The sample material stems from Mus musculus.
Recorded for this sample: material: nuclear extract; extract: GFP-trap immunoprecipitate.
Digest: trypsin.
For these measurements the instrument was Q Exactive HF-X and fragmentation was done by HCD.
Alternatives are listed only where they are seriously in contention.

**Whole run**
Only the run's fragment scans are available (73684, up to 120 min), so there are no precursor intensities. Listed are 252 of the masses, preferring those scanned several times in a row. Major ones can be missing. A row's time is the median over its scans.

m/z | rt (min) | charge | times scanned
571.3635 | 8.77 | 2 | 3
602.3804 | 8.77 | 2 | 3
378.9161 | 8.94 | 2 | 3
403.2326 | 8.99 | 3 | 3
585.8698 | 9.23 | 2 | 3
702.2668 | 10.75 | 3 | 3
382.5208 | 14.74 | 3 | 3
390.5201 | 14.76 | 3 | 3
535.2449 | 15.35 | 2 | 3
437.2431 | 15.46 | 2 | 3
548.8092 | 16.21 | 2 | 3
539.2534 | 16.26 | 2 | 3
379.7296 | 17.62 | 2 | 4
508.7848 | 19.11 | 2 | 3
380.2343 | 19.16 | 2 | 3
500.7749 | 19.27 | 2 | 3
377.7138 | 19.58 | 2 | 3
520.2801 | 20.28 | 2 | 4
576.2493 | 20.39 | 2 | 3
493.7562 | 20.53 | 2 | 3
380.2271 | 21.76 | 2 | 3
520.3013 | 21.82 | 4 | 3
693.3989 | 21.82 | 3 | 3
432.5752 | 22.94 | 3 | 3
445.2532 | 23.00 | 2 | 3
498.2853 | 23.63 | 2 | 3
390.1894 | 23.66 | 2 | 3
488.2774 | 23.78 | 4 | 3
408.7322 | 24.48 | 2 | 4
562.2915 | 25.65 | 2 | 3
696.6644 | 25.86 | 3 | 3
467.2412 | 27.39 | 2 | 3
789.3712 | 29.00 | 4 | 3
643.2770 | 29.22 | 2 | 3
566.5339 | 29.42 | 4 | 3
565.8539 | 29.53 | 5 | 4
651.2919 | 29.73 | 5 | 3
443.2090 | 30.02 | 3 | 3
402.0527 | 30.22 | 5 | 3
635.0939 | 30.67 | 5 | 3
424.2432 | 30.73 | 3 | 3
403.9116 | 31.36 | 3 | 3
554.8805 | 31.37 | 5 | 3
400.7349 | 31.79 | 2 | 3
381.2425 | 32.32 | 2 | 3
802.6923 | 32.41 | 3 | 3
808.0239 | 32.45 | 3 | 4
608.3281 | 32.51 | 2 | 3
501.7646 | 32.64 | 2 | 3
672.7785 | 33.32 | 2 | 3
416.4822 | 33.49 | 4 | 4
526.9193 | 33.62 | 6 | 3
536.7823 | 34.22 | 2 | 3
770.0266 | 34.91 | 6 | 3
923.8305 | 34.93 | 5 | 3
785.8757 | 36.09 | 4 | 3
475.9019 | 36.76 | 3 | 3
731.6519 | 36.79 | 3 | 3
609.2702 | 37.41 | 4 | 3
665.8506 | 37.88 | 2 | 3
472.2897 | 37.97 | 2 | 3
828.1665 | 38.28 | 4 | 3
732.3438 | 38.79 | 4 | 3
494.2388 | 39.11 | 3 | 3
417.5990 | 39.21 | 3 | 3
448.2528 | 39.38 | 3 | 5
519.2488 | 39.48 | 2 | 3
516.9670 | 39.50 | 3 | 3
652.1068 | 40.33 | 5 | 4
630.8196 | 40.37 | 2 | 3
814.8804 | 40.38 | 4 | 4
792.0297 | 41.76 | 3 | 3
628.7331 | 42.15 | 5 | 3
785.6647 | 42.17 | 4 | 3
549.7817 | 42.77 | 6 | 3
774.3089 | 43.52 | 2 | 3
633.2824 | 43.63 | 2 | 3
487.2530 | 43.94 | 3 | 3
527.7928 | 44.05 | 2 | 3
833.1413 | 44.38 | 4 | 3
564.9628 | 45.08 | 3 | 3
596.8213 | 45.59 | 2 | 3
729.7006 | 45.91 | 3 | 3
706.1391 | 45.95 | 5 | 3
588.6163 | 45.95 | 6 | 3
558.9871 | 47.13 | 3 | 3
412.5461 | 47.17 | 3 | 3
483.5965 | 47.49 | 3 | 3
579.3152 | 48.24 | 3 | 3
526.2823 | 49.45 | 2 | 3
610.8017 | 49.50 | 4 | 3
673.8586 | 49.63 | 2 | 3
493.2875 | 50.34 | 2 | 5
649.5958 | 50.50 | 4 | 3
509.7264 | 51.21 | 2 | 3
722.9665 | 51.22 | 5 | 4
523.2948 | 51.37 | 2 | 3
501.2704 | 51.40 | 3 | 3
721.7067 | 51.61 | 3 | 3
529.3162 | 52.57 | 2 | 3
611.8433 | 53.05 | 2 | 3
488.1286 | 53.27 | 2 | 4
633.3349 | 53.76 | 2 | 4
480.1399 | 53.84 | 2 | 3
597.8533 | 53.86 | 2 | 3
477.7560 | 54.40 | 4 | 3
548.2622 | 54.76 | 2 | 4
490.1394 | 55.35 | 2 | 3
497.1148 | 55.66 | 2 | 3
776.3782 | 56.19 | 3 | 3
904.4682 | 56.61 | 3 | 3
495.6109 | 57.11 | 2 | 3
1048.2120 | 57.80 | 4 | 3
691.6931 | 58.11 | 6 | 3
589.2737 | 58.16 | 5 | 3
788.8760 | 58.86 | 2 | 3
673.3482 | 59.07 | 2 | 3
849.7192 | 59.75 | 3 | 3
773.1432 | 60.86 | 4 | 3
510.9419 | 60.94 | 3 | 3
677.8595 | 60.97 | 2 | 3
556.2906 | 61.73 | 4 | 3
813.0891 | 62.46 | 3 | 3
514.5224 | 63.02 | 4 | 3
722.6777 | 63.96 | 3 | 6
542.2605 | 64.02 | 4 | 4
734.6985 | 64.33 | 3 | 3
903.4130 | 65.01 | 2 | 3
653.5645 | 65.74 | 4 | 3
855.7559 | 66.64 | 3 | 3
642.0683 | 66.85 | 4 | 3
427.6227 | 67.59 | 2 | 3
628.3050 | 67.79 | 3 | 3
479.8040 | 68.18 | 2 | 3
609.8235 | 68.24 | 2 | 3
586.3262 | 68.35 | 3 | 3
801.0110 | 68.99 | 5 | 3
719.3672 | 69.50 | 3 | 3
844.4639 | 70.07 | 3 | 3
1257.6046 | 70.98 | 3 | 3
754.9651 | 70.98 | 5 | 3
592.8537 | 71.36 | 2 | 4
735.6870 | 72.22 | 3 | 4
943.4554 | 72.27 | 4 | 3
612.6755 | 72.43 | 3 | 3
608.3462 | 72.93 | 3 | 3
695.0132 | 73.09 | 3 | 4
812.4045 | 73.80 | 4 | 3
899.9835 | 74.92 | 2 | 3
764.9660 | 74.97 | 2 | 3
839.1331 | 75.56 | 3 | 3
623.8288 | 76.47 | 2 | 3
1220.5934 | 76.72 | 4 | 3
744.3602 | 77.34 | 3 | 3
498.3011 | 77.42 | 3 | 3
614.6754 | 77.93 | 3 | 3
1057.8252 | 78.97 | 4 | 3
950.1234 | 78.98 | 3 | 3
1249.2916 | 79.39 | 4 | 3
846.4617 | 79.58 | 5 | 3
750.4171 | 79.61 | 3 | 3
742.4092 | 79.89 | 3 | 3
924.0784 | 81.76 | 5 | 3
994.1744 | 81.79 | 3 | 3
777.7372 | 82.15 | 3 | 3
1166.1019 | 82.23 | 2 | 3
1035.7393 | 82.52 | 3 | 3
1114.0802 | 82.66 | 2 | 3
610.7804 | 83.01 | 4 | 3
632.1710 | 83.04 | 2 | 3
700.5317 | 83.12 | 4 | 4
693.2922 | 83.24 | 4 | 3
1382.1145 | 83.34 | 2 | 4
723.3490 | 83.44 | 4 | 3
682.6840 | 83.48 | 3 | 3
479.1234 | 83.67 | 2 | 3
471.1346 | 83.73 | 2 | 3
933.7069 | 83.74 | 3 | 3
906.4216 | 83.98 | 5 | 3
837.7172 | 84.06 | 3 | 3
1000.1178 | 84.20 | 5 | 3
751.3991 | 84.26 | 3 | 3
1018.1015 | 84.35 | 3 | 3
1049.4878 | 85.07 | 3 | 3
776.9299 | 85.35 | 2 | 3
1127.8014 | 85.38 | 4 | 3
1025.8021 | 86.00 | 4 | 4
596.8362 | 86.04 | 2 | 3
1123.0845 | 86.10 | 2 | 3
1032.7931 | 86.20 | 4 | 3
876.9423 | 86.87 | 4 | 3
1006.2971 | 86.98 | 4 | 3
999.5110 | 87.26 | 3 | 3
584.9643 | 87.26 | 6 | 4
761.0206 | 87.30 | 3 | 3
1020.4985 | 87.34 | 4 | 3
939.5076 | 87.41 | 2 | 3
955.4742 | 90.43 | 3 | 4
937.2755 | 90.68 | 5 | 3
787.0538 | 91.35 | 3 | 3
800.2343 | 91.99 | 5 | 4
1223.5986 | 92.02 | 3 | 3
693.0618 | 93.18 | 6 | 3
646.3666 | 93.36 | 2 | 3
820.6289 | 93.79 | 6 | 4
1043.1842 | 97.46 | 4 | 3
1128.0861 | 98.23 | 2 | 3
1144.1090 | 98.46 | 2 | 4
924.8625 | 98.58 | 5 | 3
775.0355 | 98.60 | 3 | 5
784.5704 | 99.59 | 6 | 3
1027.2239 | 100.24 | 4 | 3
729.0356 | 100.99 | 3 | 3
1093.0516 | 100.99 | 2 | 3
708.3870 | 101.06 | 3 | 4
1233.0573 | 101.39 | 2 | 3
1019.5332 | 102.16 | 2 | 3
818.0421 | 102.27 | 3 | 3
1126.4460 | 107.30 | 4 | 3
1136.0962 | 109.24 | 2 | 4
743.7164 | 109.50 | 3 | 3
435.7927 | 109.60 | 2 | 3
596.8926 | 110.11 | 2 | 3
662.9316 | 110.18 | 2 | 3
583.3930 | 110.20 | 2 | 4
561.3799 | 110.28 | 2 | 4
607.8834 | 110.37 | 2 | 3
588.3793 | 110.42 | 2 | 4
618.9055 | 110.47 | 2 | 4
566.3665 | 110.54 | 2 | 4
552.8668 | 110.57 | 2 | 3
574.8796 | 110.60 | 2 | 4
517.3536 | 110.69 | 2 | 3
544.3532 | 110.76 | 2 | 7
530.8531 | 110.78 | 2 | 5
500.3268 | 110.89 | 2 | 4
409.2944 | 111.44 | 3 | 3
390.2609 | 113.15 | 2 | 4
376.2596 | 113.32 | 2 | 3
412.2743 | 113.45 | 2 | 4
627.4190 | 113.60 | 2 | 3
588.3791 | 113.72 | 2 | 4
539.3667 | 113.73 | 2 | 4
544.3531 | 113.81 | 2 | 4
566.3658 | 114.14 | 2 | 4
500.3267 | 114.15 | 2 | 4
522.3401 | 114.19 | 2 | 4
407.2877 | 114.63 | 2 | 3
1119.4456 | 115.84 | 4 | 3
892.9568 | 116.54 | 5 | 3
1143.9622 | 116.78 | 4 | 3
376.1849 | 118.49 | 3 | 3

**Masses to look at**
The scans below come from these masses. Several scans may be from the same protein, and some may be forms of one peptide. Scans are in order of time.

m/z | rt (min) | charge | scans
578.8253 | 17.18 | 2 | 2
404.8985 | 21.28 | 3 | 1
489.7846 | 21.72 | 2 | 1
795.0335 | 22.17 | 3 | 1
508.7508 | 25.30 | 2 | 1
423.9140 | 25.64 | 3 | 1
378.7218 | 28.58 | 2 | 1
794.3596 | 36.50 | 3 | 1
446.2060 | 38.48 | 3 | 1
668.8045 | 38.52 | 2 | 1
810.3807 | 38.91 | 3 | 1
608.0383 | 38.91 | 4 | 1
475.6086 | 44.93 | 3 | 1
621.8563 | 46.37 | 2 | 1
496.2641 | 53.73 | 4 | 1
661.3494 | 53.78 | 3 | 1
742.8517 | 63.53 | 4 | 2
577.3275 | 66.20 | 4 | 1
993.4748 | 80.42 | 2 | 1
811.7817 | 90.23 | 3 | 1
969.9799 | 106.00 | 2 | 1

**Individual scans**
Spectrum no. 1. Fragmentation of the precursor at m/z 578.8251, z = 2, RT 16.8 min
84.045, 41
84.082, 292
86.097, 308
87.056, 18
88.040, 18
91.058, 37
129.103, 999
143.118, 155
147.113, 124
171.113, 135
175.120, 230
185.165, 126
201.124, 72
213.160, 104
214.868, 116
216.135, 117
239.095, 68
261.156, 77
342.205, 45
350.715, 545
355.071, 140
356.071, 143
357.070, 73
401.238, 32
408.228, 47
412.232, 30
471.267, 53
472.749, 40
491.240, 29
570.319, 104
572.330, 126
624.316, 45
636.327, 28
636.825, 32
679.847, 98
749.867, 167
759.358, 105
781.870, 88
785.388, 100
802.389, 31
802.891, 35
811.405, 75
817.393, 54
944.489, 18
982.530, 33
Suggested sequence: LVEDKPGSRR (0.98)
Source protein: Serine/arginine-rich splicing factor 4 (Srsf4, Q8VE97)
Assignments:
mz,ion
350.715,y6^2
86.097,L/I immonium
84.082,K-NH3 immonium
175.120,y1
185.165,a2
572.330,y5
570.319,prec-NH3^2
213.160,b2
408.228,y7^2
342.205,b3
84.045,E-H2O immonium
472.749,y8^2
982.530,b9
944.489,y8
88.040,D immonium

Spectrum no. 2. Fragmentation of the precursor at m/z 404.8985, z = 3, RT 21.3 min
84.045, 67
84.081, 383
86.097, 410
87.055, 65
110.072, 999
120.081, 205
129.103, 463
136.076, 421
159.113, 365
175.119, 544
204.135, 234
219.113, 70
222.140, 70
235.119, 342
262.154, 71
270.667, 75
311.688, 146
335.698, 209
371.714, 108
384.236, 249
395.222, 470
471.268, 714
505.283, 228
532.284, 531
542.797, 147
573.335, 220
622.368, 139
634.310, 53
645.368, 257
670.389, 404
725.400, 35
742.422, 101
Suggested sequence: RLNSPIGRDGK (0.99)
Source protein: DNA-directed RNA polymerase II subunit RPB2 (Polr2b, Q8CFI7)
Assignments:
mz,ion
471.268,b4
532.284,y5
129.103,y1-H2O
86.097,L/I immonium
84.081,K-NH3 immonium
645.368,y6
384.236,b3
204.135,y2
505.283,b9^2
371.714,y7^2
742.422,y7
87.055,N immonium
725.400,y7-NH3

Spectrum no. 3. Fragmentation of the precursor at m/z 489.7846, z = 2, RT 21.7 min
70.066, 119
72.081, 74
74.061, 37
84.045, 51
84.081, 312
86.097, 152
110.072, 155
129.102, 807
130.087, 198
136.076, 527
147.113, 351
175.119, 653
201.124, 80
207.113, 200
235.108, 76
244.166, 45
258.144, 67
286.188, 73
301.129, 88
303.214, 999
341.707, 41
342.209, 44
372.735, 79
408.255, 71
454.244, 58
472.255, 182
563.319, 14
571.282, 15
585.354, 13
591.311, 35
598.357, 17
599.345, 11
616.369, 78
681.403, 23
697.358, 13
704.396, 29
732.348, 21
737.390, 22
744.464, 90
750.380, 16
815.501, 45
Suggested sequence: YAKEVLQK (0.99)
Source protein: DNA-directed RNA polymerase II subunit RPB2 (Polr2b, Q8CFI7)
Assignments:
mz,ion
129.102,y1-H2O
136.076,Y immonium
147.113,y1
84.081,K-NH3 immonium
207.113,a2
130.087,y1-NH3
86.097,L/I immonium
744.464,y6
372.735,y6^2
616.369,y5
235.108,b2
72.081,V immonium
408.255,y7^2
258.144,y2-NH3
84.045,E-H2O immonium
815.501,y7
244.166,y4^2
591.311,b5
704.396,b6
598.357,y5-H2O
563.319,a5
599.345,y5-NH3

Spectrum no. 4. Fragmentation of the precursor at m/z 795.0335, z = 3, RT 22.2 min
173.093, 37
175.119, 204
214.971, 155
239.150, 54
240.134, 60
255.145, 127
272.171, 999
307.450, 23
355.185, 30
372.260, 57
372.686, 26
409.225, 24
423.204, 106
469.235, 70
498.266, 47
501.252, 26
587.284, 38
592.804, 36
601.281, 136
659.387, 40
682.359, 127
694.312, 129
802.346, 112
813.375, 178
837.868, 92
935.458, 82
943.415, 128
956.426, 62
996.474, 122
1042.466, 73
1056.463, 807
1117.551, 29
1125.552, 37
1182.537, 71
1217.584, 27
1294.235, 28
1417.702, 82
Suggested sequence: AESGQRESRAEGESEAPNPEPR (0.90)
Source protein: a variant or close relative of Serine/arginine-rich splicing factor 4 (Srsf4, Q8VE97)
Assignments:
mz,ion
272.171,y2
1056.463,b20^2
175.119,y1
813.375,y15^2
601.281,b11^2
694.312,b13^2
943.415,b18^2
255.145,y2-NH3
996.474,y9
802.346,b15^2
837.868,b16^2
1182.537,y11
498.266,y4
173.093,a2
355.185,y6^2

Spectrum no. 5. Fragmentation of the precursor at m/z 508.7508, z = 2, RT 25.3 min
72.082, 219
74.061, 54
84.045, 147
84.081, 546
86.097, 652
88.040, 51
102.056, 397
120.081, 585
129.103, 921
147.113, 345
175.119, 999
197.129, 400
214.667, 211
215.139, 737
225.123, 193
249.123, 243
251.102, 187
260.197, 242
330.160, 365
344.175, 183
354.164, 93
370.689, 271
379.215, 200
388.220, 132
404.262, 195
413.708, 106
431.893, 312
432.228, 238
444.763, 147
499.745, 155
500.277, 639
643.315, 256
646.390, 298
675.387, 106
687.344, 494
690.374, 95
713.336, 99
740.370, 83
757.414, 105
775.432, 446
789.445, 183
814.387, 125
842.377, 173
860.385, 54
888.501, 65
Suggested sequence: [Acetyl]-MRPGTGAER (0.55)
Source protein: Pre-mRNA-processing factor 40 homolog A (Prpf40a, Q9R1C7), if the peptide is right
Assignments:
mz,ion
175.119,y1
687.344,y7
102.056,E immonium
330.160,b2
344.175,y7^2
842.377,b8
499.745,prec-H2O^2
84.045,E-H2O immonium
814.387,a8
413.708,y8-NH3^2
713.336,b7
74.061,T immonium

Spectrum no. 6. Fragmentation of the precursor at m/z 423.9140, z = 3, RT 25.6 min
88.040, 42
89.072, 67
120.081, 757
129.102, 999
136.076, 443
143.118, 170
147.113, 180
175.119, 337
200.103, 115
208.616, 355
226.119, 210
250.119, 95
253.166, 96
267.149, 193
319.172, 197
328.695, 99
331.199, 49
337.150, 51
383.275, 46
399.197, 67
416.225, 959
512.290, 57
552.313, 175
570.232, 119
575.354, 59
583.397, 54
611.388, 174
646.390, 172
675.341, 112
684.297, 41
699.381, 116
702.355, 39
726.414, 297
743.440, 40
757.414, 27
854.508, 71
Suggested sequence: IRLVEDKPGSR (0.99)
Source protein: Serine/arginine-rich splicing factor 4 (Srsf4, Q8VE97)
Assignments:
mz,ion
416.225,y4
208.616,y4^2
175.119,y1
726.414,b6
319.172,y3
611.388,b5
200.103,y4-NH3^2
253.166,b2-NH3
854.508,b7
399.197,y4-NH3
583.397,a5
383.275,b3
88.040,D immonium

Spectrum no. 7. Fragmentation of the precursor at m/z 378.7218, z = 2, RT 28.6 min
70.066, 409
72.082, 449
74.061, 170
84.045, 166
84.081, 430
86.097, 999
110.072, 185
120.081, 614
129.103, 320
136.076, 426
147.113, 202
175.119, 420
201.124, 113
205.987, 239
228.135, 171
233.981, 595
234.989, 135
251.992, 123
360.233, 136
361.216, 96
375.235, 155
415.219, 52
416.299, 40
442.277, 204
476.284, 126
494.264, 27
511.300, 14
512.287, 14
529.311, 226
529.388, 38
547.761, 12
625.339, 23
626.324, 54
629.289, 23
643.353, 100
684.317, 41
Suggested sequence: LNSPIGR (0.95)
Source protein: DNA-directed RNA polymerase II subunit RPB2 (Polr2b, Q8CFI7)
Assignments:
mz,ion
86.097,L/I immonium
175.119,y1
70.066,P immonium
529.311,y5
442.277,y4
228.135,b2
643.353,y6
626.324,y6-NH3
625.339,y6-H2O
511.300,y5-H2O
512.287,y5-NH3

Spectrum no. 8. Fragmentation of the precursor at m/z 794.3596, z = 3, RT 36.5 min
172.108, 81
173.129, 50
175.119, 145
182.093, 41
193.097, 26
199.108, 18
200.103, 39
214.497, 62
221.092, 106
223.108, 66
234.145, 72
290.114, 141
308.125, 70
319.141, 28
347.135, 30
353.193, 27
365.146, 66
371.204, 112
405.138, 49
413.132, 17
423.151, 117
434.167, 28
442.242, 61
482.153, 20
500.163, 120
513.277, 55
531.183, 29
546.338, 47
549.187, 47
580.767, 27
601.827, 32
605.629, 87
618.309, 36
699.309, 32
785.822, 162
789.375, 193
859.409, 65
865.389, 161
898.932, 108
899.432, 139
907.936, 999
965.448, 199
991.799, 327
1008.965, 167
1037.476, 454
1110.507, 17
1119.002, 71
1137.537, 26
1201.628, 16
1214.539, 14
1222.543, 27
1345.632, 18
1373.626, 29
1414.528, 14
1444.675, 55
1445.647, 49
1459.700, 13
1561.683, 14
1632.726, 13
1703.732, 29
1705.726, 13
Suggested sequence: GSYGSDPEEEEYRQQLAAHSK (0.99)
Source protein: Tight junction protein 2 (Tjp2, Q9Z0U1)
Assignments:
mz,ion
907.936,y15^2
1037.476,y18^2
965.448,y16^2
1008.965,y17^2
290.114,b3-H2O
899.432,y15-H2O^2+i
423.151,internal-YGSD
371.204,y3
898.932,y15-H2O^2
221.092,internal-YG
234.145,y2
1119.002,y19^2
308.125,b3
365.146,b4
859.409,y14^2
442.242,y4
513.277,y5
347.135,b4-H2O
434.167,b5-H2O
353.193,y3-H2O
193.097,internal-YG-CO

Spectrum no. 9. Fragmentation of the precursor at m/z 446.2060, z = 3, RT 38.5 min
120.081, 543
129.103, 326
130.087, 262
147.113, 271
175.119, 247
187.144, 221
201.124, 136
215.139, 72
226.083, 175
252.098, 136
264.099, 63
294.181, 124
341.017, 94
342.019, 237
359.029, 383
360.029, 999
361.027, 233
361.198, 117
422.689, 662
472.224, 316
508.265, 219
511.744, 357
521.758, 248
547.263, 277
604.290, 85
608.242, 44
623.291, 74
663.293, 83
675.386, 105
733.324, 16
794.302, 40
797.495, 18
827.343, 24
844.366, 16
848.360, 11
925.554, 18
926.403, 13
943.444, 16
Suggested sequence: ENAGDRADFWR (0.99)
Source protein: Tight junction protein 2 (Tjp2, Q9Z0U1)
Assignments:
mz,ion
120.081,F immonium
511.744,y8^2
547.263,y9^2
175.119,y1
508.265,y3
226.083,b2-H2O
361.198,y2
604.290,y10^2
623.291,y4

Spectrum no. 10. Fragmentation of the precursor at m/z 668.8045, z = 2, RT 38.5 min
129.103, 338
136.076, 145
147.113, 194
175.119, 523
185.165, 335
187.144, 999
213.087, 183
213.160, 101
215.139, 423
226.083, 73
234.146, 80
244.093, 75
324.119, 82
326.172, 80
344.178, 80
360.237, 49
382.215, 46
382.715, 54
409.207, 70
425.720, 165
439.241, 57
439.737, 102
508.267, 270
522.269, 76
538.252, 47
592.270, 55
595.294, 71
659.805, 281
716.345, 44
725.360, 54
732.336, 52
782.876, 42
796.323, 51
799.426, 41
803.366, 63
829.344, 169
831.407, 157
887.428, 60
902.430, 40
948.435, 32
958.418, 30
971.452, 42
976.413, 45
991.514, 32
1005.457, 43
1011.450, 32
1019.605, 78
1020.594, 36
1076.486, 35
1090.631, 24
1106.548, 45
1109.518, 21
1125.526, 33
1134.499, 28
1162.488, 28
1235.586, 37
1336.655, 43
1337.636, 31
Suggested sequence: ENAGDRADFWR (0.99)
Source protein: Tight junction protein 2 (Tjp2, Q9Z0U1)
Assignments:
mz,ion
175.119,y1
659.805,prec-H2O^2
508.267,y3
829.344,b8
425.720,y6^2
244.093,b2
226.083,b2-H2O
538.252,y9-H2O^2
976.413,b9
1005.457,y8-NH3
1076.486,y9-NH3
948.435,y7-NH3
1162.488,b10
1134.499,a10

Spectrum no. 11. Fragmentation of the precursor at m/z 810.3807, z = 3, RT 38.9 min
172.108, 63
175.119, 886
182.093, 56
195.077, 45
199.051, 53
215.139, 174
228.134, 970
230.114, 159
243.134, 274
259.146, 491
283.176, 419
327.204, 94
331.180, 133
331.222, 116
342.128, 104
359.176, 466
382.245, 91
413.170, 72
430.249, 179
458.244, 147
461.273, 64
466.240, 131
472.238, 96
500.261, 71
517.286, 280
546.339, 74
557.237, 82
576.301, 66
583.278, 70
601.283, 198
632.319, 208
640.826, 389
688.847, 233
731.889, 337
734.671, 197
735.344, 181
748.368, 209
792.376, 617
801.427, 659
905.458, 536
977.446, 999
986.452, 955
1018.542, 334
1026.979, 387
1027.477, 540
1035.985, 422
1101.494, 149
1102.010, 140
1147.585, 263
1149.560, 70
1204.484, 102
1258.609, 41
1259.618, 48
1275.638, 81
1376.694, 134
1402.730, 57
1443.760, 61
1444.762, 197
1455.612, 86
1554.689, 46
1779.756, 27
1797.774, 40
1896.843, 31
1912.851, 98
Suggested sequence: GGLMVSEMESQPPSRGPGDGERR (0.90)
Source protein: Pre-mRNA-processing factor 40 homolog A (Prpf40a, Q9R1C7)
Assignments:
mz,ion
977.446,y18-H2O^2
228.134,b3
986.452,y18^2
175.119,y1
1027.477,y19-NH3^2
259.146,y4^2
359.176,b4
1035.985,y19^2
640.826,y12^2
1026.979,y19-H2O^2
517.286,y4
748.368,y14^2
734.671,y20^3
430.249,a5
1101.494,y20^2
458.244,b5
331.180,a4
331.222,y2
1912.851,b19
500.261,y9^2

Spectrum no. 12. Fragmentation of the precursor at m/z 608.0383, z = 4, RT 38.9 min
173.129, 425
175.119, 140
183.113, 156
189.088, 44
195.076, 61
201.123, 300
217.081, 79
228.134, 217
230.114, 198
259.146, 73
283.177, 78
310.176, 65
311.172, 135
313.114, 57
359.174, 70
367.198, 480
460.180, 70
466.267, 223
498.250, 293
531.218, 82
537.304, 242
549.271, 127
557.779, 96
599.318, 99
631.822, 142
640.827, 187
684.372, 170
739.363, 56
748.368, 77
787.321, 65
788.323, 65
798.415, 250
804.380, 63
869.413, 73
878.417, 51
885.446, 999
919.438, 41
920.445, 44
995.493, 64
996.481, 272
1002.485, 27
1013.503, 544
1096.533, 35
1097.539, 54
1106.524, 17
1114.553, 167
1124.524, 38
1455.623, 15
Same neutral mass as scan 11, at another charge and at about the same time. Shared peaks include scan 11's b3, b4, y1, y4^2, y12^2 and y14^2.
Suggested sequence: GGLMVSEMESQPPSRGPGDGERR (0.90)
Source protein: Pre-mRNA-processing factor 40 homolog A (Prpf40a, Q9R1C7)
Assignments:
mz,ion
228.134,b3
640.827,y12^2
631.822,y12-H2O^2
175.119,y1
748.368,y14^2
869.413,y16-H2O^2
259.146,y4^2
359.174,b4
804.380,y15-NH3^2
739.363,y14-H2O^2
878.417,y16^2
Probable second peptide in the scan: VTQSNFAVGYK, 2+, precursor 607.31. Ions: b2 201.123, y2 310.176, y3 367.198, y4 466.267, y5 537.304, y6 684.372, y7 798.415, y8 885.446, y9 1013.503, y10 1114.553

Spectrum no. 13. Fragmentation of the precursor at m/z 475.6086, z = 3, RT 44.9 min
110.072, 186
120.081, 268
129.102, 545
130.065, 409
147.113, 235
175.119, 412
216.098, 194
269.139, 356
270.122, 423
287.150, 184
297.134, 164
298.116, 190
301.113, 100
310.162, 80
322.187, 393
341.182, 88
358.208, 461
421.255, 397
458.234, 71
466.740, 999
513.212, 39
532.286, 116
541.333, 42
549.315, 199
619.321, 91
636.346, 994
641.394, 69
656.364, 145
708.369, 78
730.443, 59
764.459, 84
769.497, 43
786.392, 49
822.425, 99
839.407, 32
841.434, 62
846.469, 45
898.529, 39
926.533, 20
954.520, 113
Suggested sequence: IGNELEKGLIPNK (0.90)
Source protein: Tight junction protein 2 (Tjp2, Q9Z0U1)
Assignments:
mz,ion
129.102,y1-H2O
358.208,y3
147.113,y1
656.364,y12^2
954.520,b9
341.182,y3-NH3
641.394,y6
841.434,b8
769.497,y7
898.529,y8
Probable second peptide in the scan: QWSQVFR, 2+, precursor 475.75. Ions: y1 175.119, y2 322.187, y3 421.255, y4 549.315, y5 636.346, y6 822.425

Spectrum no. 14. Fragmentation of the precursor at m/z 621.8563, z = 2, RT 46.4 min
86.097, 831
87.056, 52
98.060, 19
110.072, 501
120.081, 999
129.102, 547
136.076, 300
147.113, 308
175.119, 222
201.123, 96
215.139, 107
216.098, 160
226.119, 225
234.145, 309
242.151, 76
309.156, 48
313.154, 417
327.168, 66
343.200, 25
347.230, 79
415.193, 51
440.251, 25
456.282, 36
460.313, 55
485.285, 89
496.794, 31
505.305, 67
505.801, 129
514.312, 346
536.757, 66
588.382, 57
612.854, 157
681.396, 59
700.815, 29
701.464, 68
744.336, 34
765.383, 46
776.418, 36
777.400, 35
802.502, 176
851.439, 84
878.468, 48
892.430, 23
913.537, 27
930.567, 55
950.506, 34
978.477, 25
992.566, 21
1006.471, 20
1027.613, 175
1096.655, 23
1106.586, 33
Suggested sequence: QSPQTLQLISK (0.99)
Source protein: Mediator of RNA polymerase II transcription subunit 17 (Med17, Q8VCD5)
Assignments:
mz,ion
86.097,L/I immonium
129.102,y1-H2O
313.154,b3
514.312,y9^2
234.145,y2
147.113,y1
226.119,internal-PQ
802.502,y7
1027.613,y9
216.098,b2
612.854,prec-H2O^2
505.801,y9-NH3^2
215.139,internal-TL
201.123,internal-IS
347.230,y3
242.151,internal-LQ
701.464,y6
505.305,y9-H2O^2
327.168,internal-PQT
681.396,internal-PQTLQL
588.382,y5
460.313,y4
930.567,y8
878.468,b8-H2O
309.156,internal-PQT-H2O
765.383,b7-H2O
456.282,internal-TLQL
913.537,y8-NH3
440.251,internal-PQTL
343.200,internal-QTL

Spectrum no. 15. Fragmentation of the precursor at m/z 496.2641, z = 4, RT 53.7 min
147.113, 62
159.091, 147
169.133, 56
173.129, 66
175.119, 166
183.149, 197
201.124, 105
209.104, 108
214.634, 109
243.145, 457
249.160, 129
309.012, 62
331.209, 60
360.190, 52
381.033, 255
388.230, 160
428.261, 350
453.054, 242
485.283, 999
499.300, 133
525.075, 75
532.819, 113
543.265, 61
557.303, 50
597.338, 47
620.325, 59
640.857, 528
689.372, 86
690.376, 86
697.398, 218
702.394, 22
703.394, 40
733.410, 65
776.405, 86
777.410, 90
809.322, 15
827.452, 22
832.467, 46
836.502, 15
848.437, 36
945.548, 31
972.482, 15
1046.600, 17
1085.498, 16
Suggested sequence: HAIYEKLDDDGLIAPGVR (0.90)
Source protein: DNA-directed RNA polymerase II subunit RPB2 (Polr2b, Q8CFI7)
Assignments:
mz,ion
428.261,y4
175.119,y1
499.300,y5
214.634,y4^2
209.104,b2
543.265,b9^2
331.209,y3

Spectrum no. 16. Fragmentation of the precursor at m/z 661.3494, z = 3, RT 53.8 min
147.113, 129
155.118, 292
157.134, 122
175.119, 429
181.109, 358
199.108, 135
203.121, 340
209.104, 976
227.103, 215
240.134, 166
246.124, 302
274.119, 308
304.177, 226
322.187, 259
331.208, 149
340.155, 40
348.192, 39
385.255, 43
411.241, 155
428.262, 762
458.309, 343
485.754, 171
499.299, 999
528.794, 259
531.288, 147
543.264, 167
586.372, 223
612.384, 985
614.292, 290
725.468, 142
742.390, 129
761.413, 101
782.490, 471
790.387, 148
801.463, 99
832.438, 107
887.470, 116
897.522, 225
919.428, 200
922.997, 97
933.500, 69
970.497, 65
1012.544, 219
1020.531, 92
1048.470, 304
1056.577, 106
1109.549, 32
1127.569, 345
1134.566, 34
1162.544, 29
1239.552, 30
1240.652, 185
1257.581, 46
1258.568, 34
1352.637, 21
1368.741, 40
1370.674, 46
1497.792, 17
The same neutral mass as scan 15, at another charge and at about the same time. Shared peaks include that scan's b2, b9^2, y1, y3, y4 and y5.
Suggested sequence: HAIYEKLDDDGLIAPGVR (0.99)
Source protein: DNA-directed RNA polymerase II subunit RPB2 (Polr2b, Q8CFI7)
Assignments:
mz,ion
499.299,y5
612.384,y6
209.104,b2
428.262,y4
782.490,y8
175.119,y1
181.109,a2
1127.569,y11
614.292,b5
322.187,b3
304.177,b3-H2O
897.522,y9
1012.544,y10
1240.652,y12
485.754,b8^2
543.264,b9^2
331.208,y3
725.468,y7
742.390,b6
887.470,y16^2
922.997,y17^2
970.497,b8
1257.581,b11
1368.741,y13
348.192,internal-AIY
1497.792,y14

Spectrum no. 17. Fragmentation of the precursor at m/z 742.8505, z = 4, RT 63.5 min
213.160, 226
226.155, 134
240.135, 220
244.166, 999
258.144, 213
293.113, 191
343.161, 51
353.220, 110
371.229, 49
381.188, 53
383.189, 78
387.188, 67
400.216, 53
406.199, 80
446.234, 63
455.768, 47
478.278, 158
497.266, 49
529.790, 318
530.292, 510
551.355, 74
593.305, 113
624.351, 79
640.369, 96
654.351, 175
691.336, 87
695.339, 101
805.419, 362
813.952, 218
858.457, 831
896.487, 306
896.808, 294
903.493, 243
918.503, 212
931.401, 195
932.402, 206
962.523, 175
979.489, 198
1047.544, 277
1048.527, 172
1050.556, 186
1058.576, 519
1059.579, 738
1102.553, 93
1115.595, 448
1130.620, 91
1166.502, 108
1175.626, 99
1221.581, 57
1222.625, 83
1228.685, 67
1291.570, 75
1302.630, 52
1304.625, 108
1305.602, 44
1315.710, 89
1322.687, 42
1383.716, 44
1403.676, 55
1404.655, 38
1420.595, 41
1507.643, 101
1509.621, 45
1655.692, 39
Suggested sequence: VLGEAGLSETNFSEMTEATDYVHKDPK (0.90)
Source protein: SWI/SNF-related matrix-associated actin-dependent regulator of chromatin subfamily A-like protein 1 (Smarcal1, Q8BJL0)
Assignments:
mz,ion
244.166,y2
213.160,b2
226.155,y2-H2O
640.369,b7
1102.553,y9
624.351,y5
1221.581,y21^2
1403.676,y12
1302.630,y11
1305.602,b24^2

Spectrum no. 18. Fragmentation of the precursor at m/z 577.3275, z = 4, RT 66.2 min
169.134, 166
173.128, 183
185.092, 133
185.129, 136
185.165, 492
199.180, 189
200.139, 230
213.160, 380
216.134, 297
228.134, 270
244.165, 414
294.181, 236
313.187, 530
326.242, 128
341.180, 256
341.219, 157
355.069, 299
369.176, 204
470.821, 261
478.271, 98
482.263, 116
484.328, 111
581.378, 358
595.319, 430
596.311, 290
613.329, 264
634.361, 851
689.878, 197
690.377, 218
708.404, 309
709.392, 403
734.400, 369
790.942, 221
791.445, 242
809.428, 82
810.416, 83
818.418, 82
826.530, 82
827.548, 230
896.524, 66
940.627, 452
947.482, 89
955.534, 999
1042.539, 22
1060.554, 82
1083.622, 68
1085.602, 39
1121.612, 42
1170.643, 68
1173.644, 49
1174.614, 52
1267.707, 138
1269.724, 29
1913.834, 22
Suggested sequence: QGSLLNLLAEPSKPVGHASIFK (0.90)
Source protein: SWI/SNF-related matrix-associated actin-dependent regulator of chromatin subfamily A-like protein 1 (Smarcal1, Q8BJL0)
Assignments:
mz,ion
955.534,y9
634.361,y12^2
313.187,internal-PSK
595.319,b6-H2O
709.392,b7-NH3
734.400,y14^2
708.404,b7-H2O
216.134,internal-SK
228.134,internal-LN
613.329,b6
791.445,y15^2+i
294.181,y2
200.139,internal-LN-CO
790.942,y15^2
690.377,y13-H2O^2+i
369.176,b4-NH3
689.878,y13-H2O^2
341.219,internal-LLN
1267.707,y12
185.129,internal-LA
185.092,internal-PS
482.263,b5-NH3
478.271,y9^2
1083.622,y10

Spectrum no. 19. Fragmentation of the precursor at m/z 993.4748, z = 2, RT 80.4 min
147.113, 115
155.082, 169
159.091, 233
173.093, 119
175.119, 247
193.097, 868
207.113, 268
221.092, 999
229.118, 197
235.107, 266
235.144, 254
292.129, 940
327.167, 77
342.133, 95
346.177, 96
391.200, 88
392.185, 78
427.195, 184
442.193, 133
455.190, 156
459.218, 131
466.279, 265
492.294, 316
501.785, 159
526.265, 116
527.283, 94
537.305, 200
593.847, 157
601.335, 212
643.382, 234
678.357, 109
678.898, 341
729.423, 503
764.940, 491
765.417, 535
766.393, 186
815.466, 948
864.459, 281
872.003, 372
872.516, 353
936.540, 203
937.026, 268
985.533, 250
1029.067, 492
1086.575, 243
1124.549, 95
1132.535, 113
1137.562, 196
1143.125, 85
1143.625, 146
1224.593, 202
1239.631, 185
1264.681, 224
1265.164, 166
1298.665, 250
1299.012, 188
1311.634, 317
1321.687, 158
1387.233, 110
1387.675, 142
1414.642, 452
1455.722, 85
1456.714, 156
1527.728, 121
Suggested sequence: LSGSNLCSSSWVSADGFLR (0.99)
Source protein: Pre-mRNA-processing factor 40 homolog A (Prpf40a, Q9R1C7)
Assignments:
mz,ion
1414.642,y13
1311.634,y12
492.294,y4
864.459,y8
175.119,y1
159.091,W immonium
1224.593,y11
1137.562,y10
442.193,b5-NH3
459.218,b5
1527.728,y14
678.357,y6
327.167,b4-H2O

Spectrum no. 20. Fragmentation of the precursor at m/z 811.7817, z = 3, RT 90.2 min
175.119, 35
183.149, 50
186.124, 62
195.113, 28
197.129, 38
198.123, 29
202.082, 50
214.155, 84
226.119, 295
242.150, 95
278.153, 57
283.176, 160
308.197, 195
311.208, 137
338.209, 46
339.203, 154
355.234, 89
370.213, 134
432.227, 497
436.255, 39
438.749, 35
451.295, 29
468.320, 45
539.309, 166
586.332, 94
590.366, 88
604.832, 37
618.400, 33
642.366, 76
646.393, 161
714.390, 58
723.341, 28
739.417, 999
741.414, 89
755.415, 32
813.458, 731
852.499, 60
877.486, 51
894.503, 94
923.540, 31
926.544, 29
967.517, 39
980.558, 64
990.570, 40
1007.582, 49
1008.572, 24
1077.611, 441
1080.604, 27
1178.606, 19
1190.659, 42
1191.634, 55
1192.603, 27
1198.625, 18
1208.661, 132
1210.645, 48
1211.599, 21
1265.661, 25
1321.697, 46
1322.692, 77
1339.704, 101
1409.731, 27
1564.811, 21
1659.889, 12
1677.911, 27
Suggested sequence: QILLGPNTGLSGGM[Oxidation]PGALPPLPGKM selected as M+1 (0.85)
Source protein: Mitochondrial import receptor subunit TOM22 homolog (Tomm22, Q9CPQ3)
Assignments:
mz,ion
739.417,y7
432.227,y4
1077.611,y11
226.119,internal-PGA
308.197,internal-LPP
539.309,y11^2
283.176,internal-PGK
339.203,internal-PGAL
370.213,y7^2
1208.661,b13
242.150,b2
894.503,b9
355.234,b3
590.366,internal-PPLPGK
214.155,a2
642.366,y6
980.558,y10
186.124,internal-GK
852.499,y8
278.153,y2
1191.634,b13-NH3
877.486,b9-NH3
202.082,internal-SGG
1007.582,b10
338.209,b3-NH3
468.320,b4
1190.659,b13-H2O
990.570,b10-NH3
436.255,internal-PGALP
923.540,y9
451.295,b4-NH3
195.113,internal-PP

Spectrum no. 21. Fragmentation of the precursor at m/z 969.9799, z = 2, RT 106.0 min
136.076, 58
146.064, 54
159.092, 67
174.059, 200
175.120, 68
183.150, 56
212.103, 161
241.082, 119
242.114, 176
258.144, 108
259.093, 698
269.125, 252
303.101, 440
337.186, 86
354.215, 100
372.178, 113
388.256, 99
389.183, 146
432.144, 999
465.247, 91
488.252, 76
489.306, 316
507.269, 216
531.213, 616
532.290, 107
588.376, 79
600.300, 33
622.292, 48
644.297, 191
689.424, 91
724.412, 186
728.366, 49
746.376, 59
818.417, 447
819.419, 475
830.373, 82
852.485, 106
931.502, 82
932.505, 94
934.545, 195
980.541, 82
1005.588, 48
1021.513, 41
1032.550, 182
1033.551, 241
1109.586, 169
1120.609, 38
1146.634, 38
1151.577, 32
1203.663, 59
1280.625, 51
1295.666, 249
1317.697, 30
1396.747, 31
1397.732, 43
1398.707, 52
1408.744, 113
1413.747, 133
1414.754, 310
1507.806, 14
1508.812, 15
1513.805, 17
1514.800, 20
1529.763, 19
Suggested sequence: [Acetyl]-MEEVIWEQYTVTLQK (0.99)
Source protein: Tight junction protein 2 (Tjp2, Q9Z0U1)
Assignments:
mz,ion
432.144,b3
259.093,internal-EE
531.213,b4
303.101,b2
489.306,y4
1295.666,y10
174.059,b1
644.297,b5
1109.586,y9
241.082,internal-EE-H2O
1408.744,y11
258.144,y2-NH3
852.485,y7
388.256,y3
689.424,y6
980.541,y8
830.373,b6
588.376,y5
159.092,W immonium
136.076,Y immonium
146.064,a1
1508.812,y12+i
1507.806,y12

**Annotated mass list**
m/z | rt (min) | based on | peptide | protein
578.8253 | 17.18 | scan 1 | LVEDKPGSRR | Srsf4
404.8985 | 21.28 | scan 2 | RLNSPIGRDGK | Polr2b
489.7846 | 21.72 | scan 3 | YAKEVLQK | Polr2b
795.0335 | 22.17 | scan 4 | AESGQRESRAEGESEAPNPEPR | a variant or close relative of Srsf4
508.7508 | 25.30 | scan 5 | [Acetyl]-MRPGTGAER (uncertain) | Prpf40a, if the peptide is right
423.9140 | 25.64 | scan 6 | IRLVEDKPGSR | Srsf4
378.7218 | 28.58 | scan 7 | LNSPIGR | Polr2b
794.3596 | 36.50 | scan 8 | GSYGSDPEEEEYRQQLAAHSK | Tjp2
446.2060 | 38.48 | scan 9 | ENAGDRADFWR | Tjp2
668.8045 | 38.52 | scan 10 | ENAGDRADFWR | Tjp2
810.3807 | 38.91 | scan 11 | GGLMVSEMESQPPSRGPGDGERR | Prpf40a
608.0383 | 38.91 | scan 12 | GGLMVSEMESQPPSRGPGDGERR | Prpf40a
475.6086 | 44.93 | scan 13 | IGNELEKGLIPNK | Tjp2
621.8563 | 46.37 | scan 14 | QSPQTLQLISK | Med17
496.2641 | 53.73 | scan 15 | HAIYEKLDDDGLIAPGVR | Polr2b
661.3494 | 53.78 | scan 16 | HAIYEKLDDDGLIAPGVR | Polr2b
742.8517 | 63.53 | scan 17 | VLGEAGLSETNFSEMTEATDYVHKDPK | Smarcal1
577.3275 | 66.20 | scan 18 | QGSLLNLLAEPSKPVGHASIFK | Smarcal1
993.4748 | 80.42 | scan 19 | LSGSNLCSSSWVSADGFLR | Prpf40a
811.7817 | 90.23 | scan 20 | QILLGPNTGLSGGM[Oxidation]PGALPPLPGKM selected as M+1 | Tomm22
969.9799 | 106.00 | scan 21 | [Acetyl]-MEEVIWEQYTVTLQK | Tjp2

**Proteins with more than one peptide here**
- Scans 1, 4 and 6: 3 peptides of Serine/arginine-rich splicing factor 4 (Srsf4, Q8VE97) or of its close relatives.
- Scans 2, 3, 7, 15 and 16: 4 peptides of DNA-directed RNA polymerase II subunit RPB2 (Polr2b, Q8CFI7). These scans cover residues 338-345, 484-494 and 842-859 of its 1174 residues.
- Scans 8, 9, 10, 13 and 21: 4 peptides of Tight junction protein 2 (Tjp2, Q9Z0U1). These scans cover residues 1-15, 630-642, 657-667 and 1132-1152 of its 1167 residues.
- Scans 11, 12 and 19: 2 peptides of Pre-mRNA-processing factor 40 homolog A (Prpf40a, Q9R1C7). These scans cover residues 10-51 of its 953 residues. Scan 5 may belong here too.
- Scans 17 and 18: 2 peptides of SWI/SNF-related matrix-associated actin-dependent regulator of chromatin subfamily A-like protein 1 (Smarcal1, Q8BJL0). These scans cover residues 49-70 and 810-836 of its 910 residues.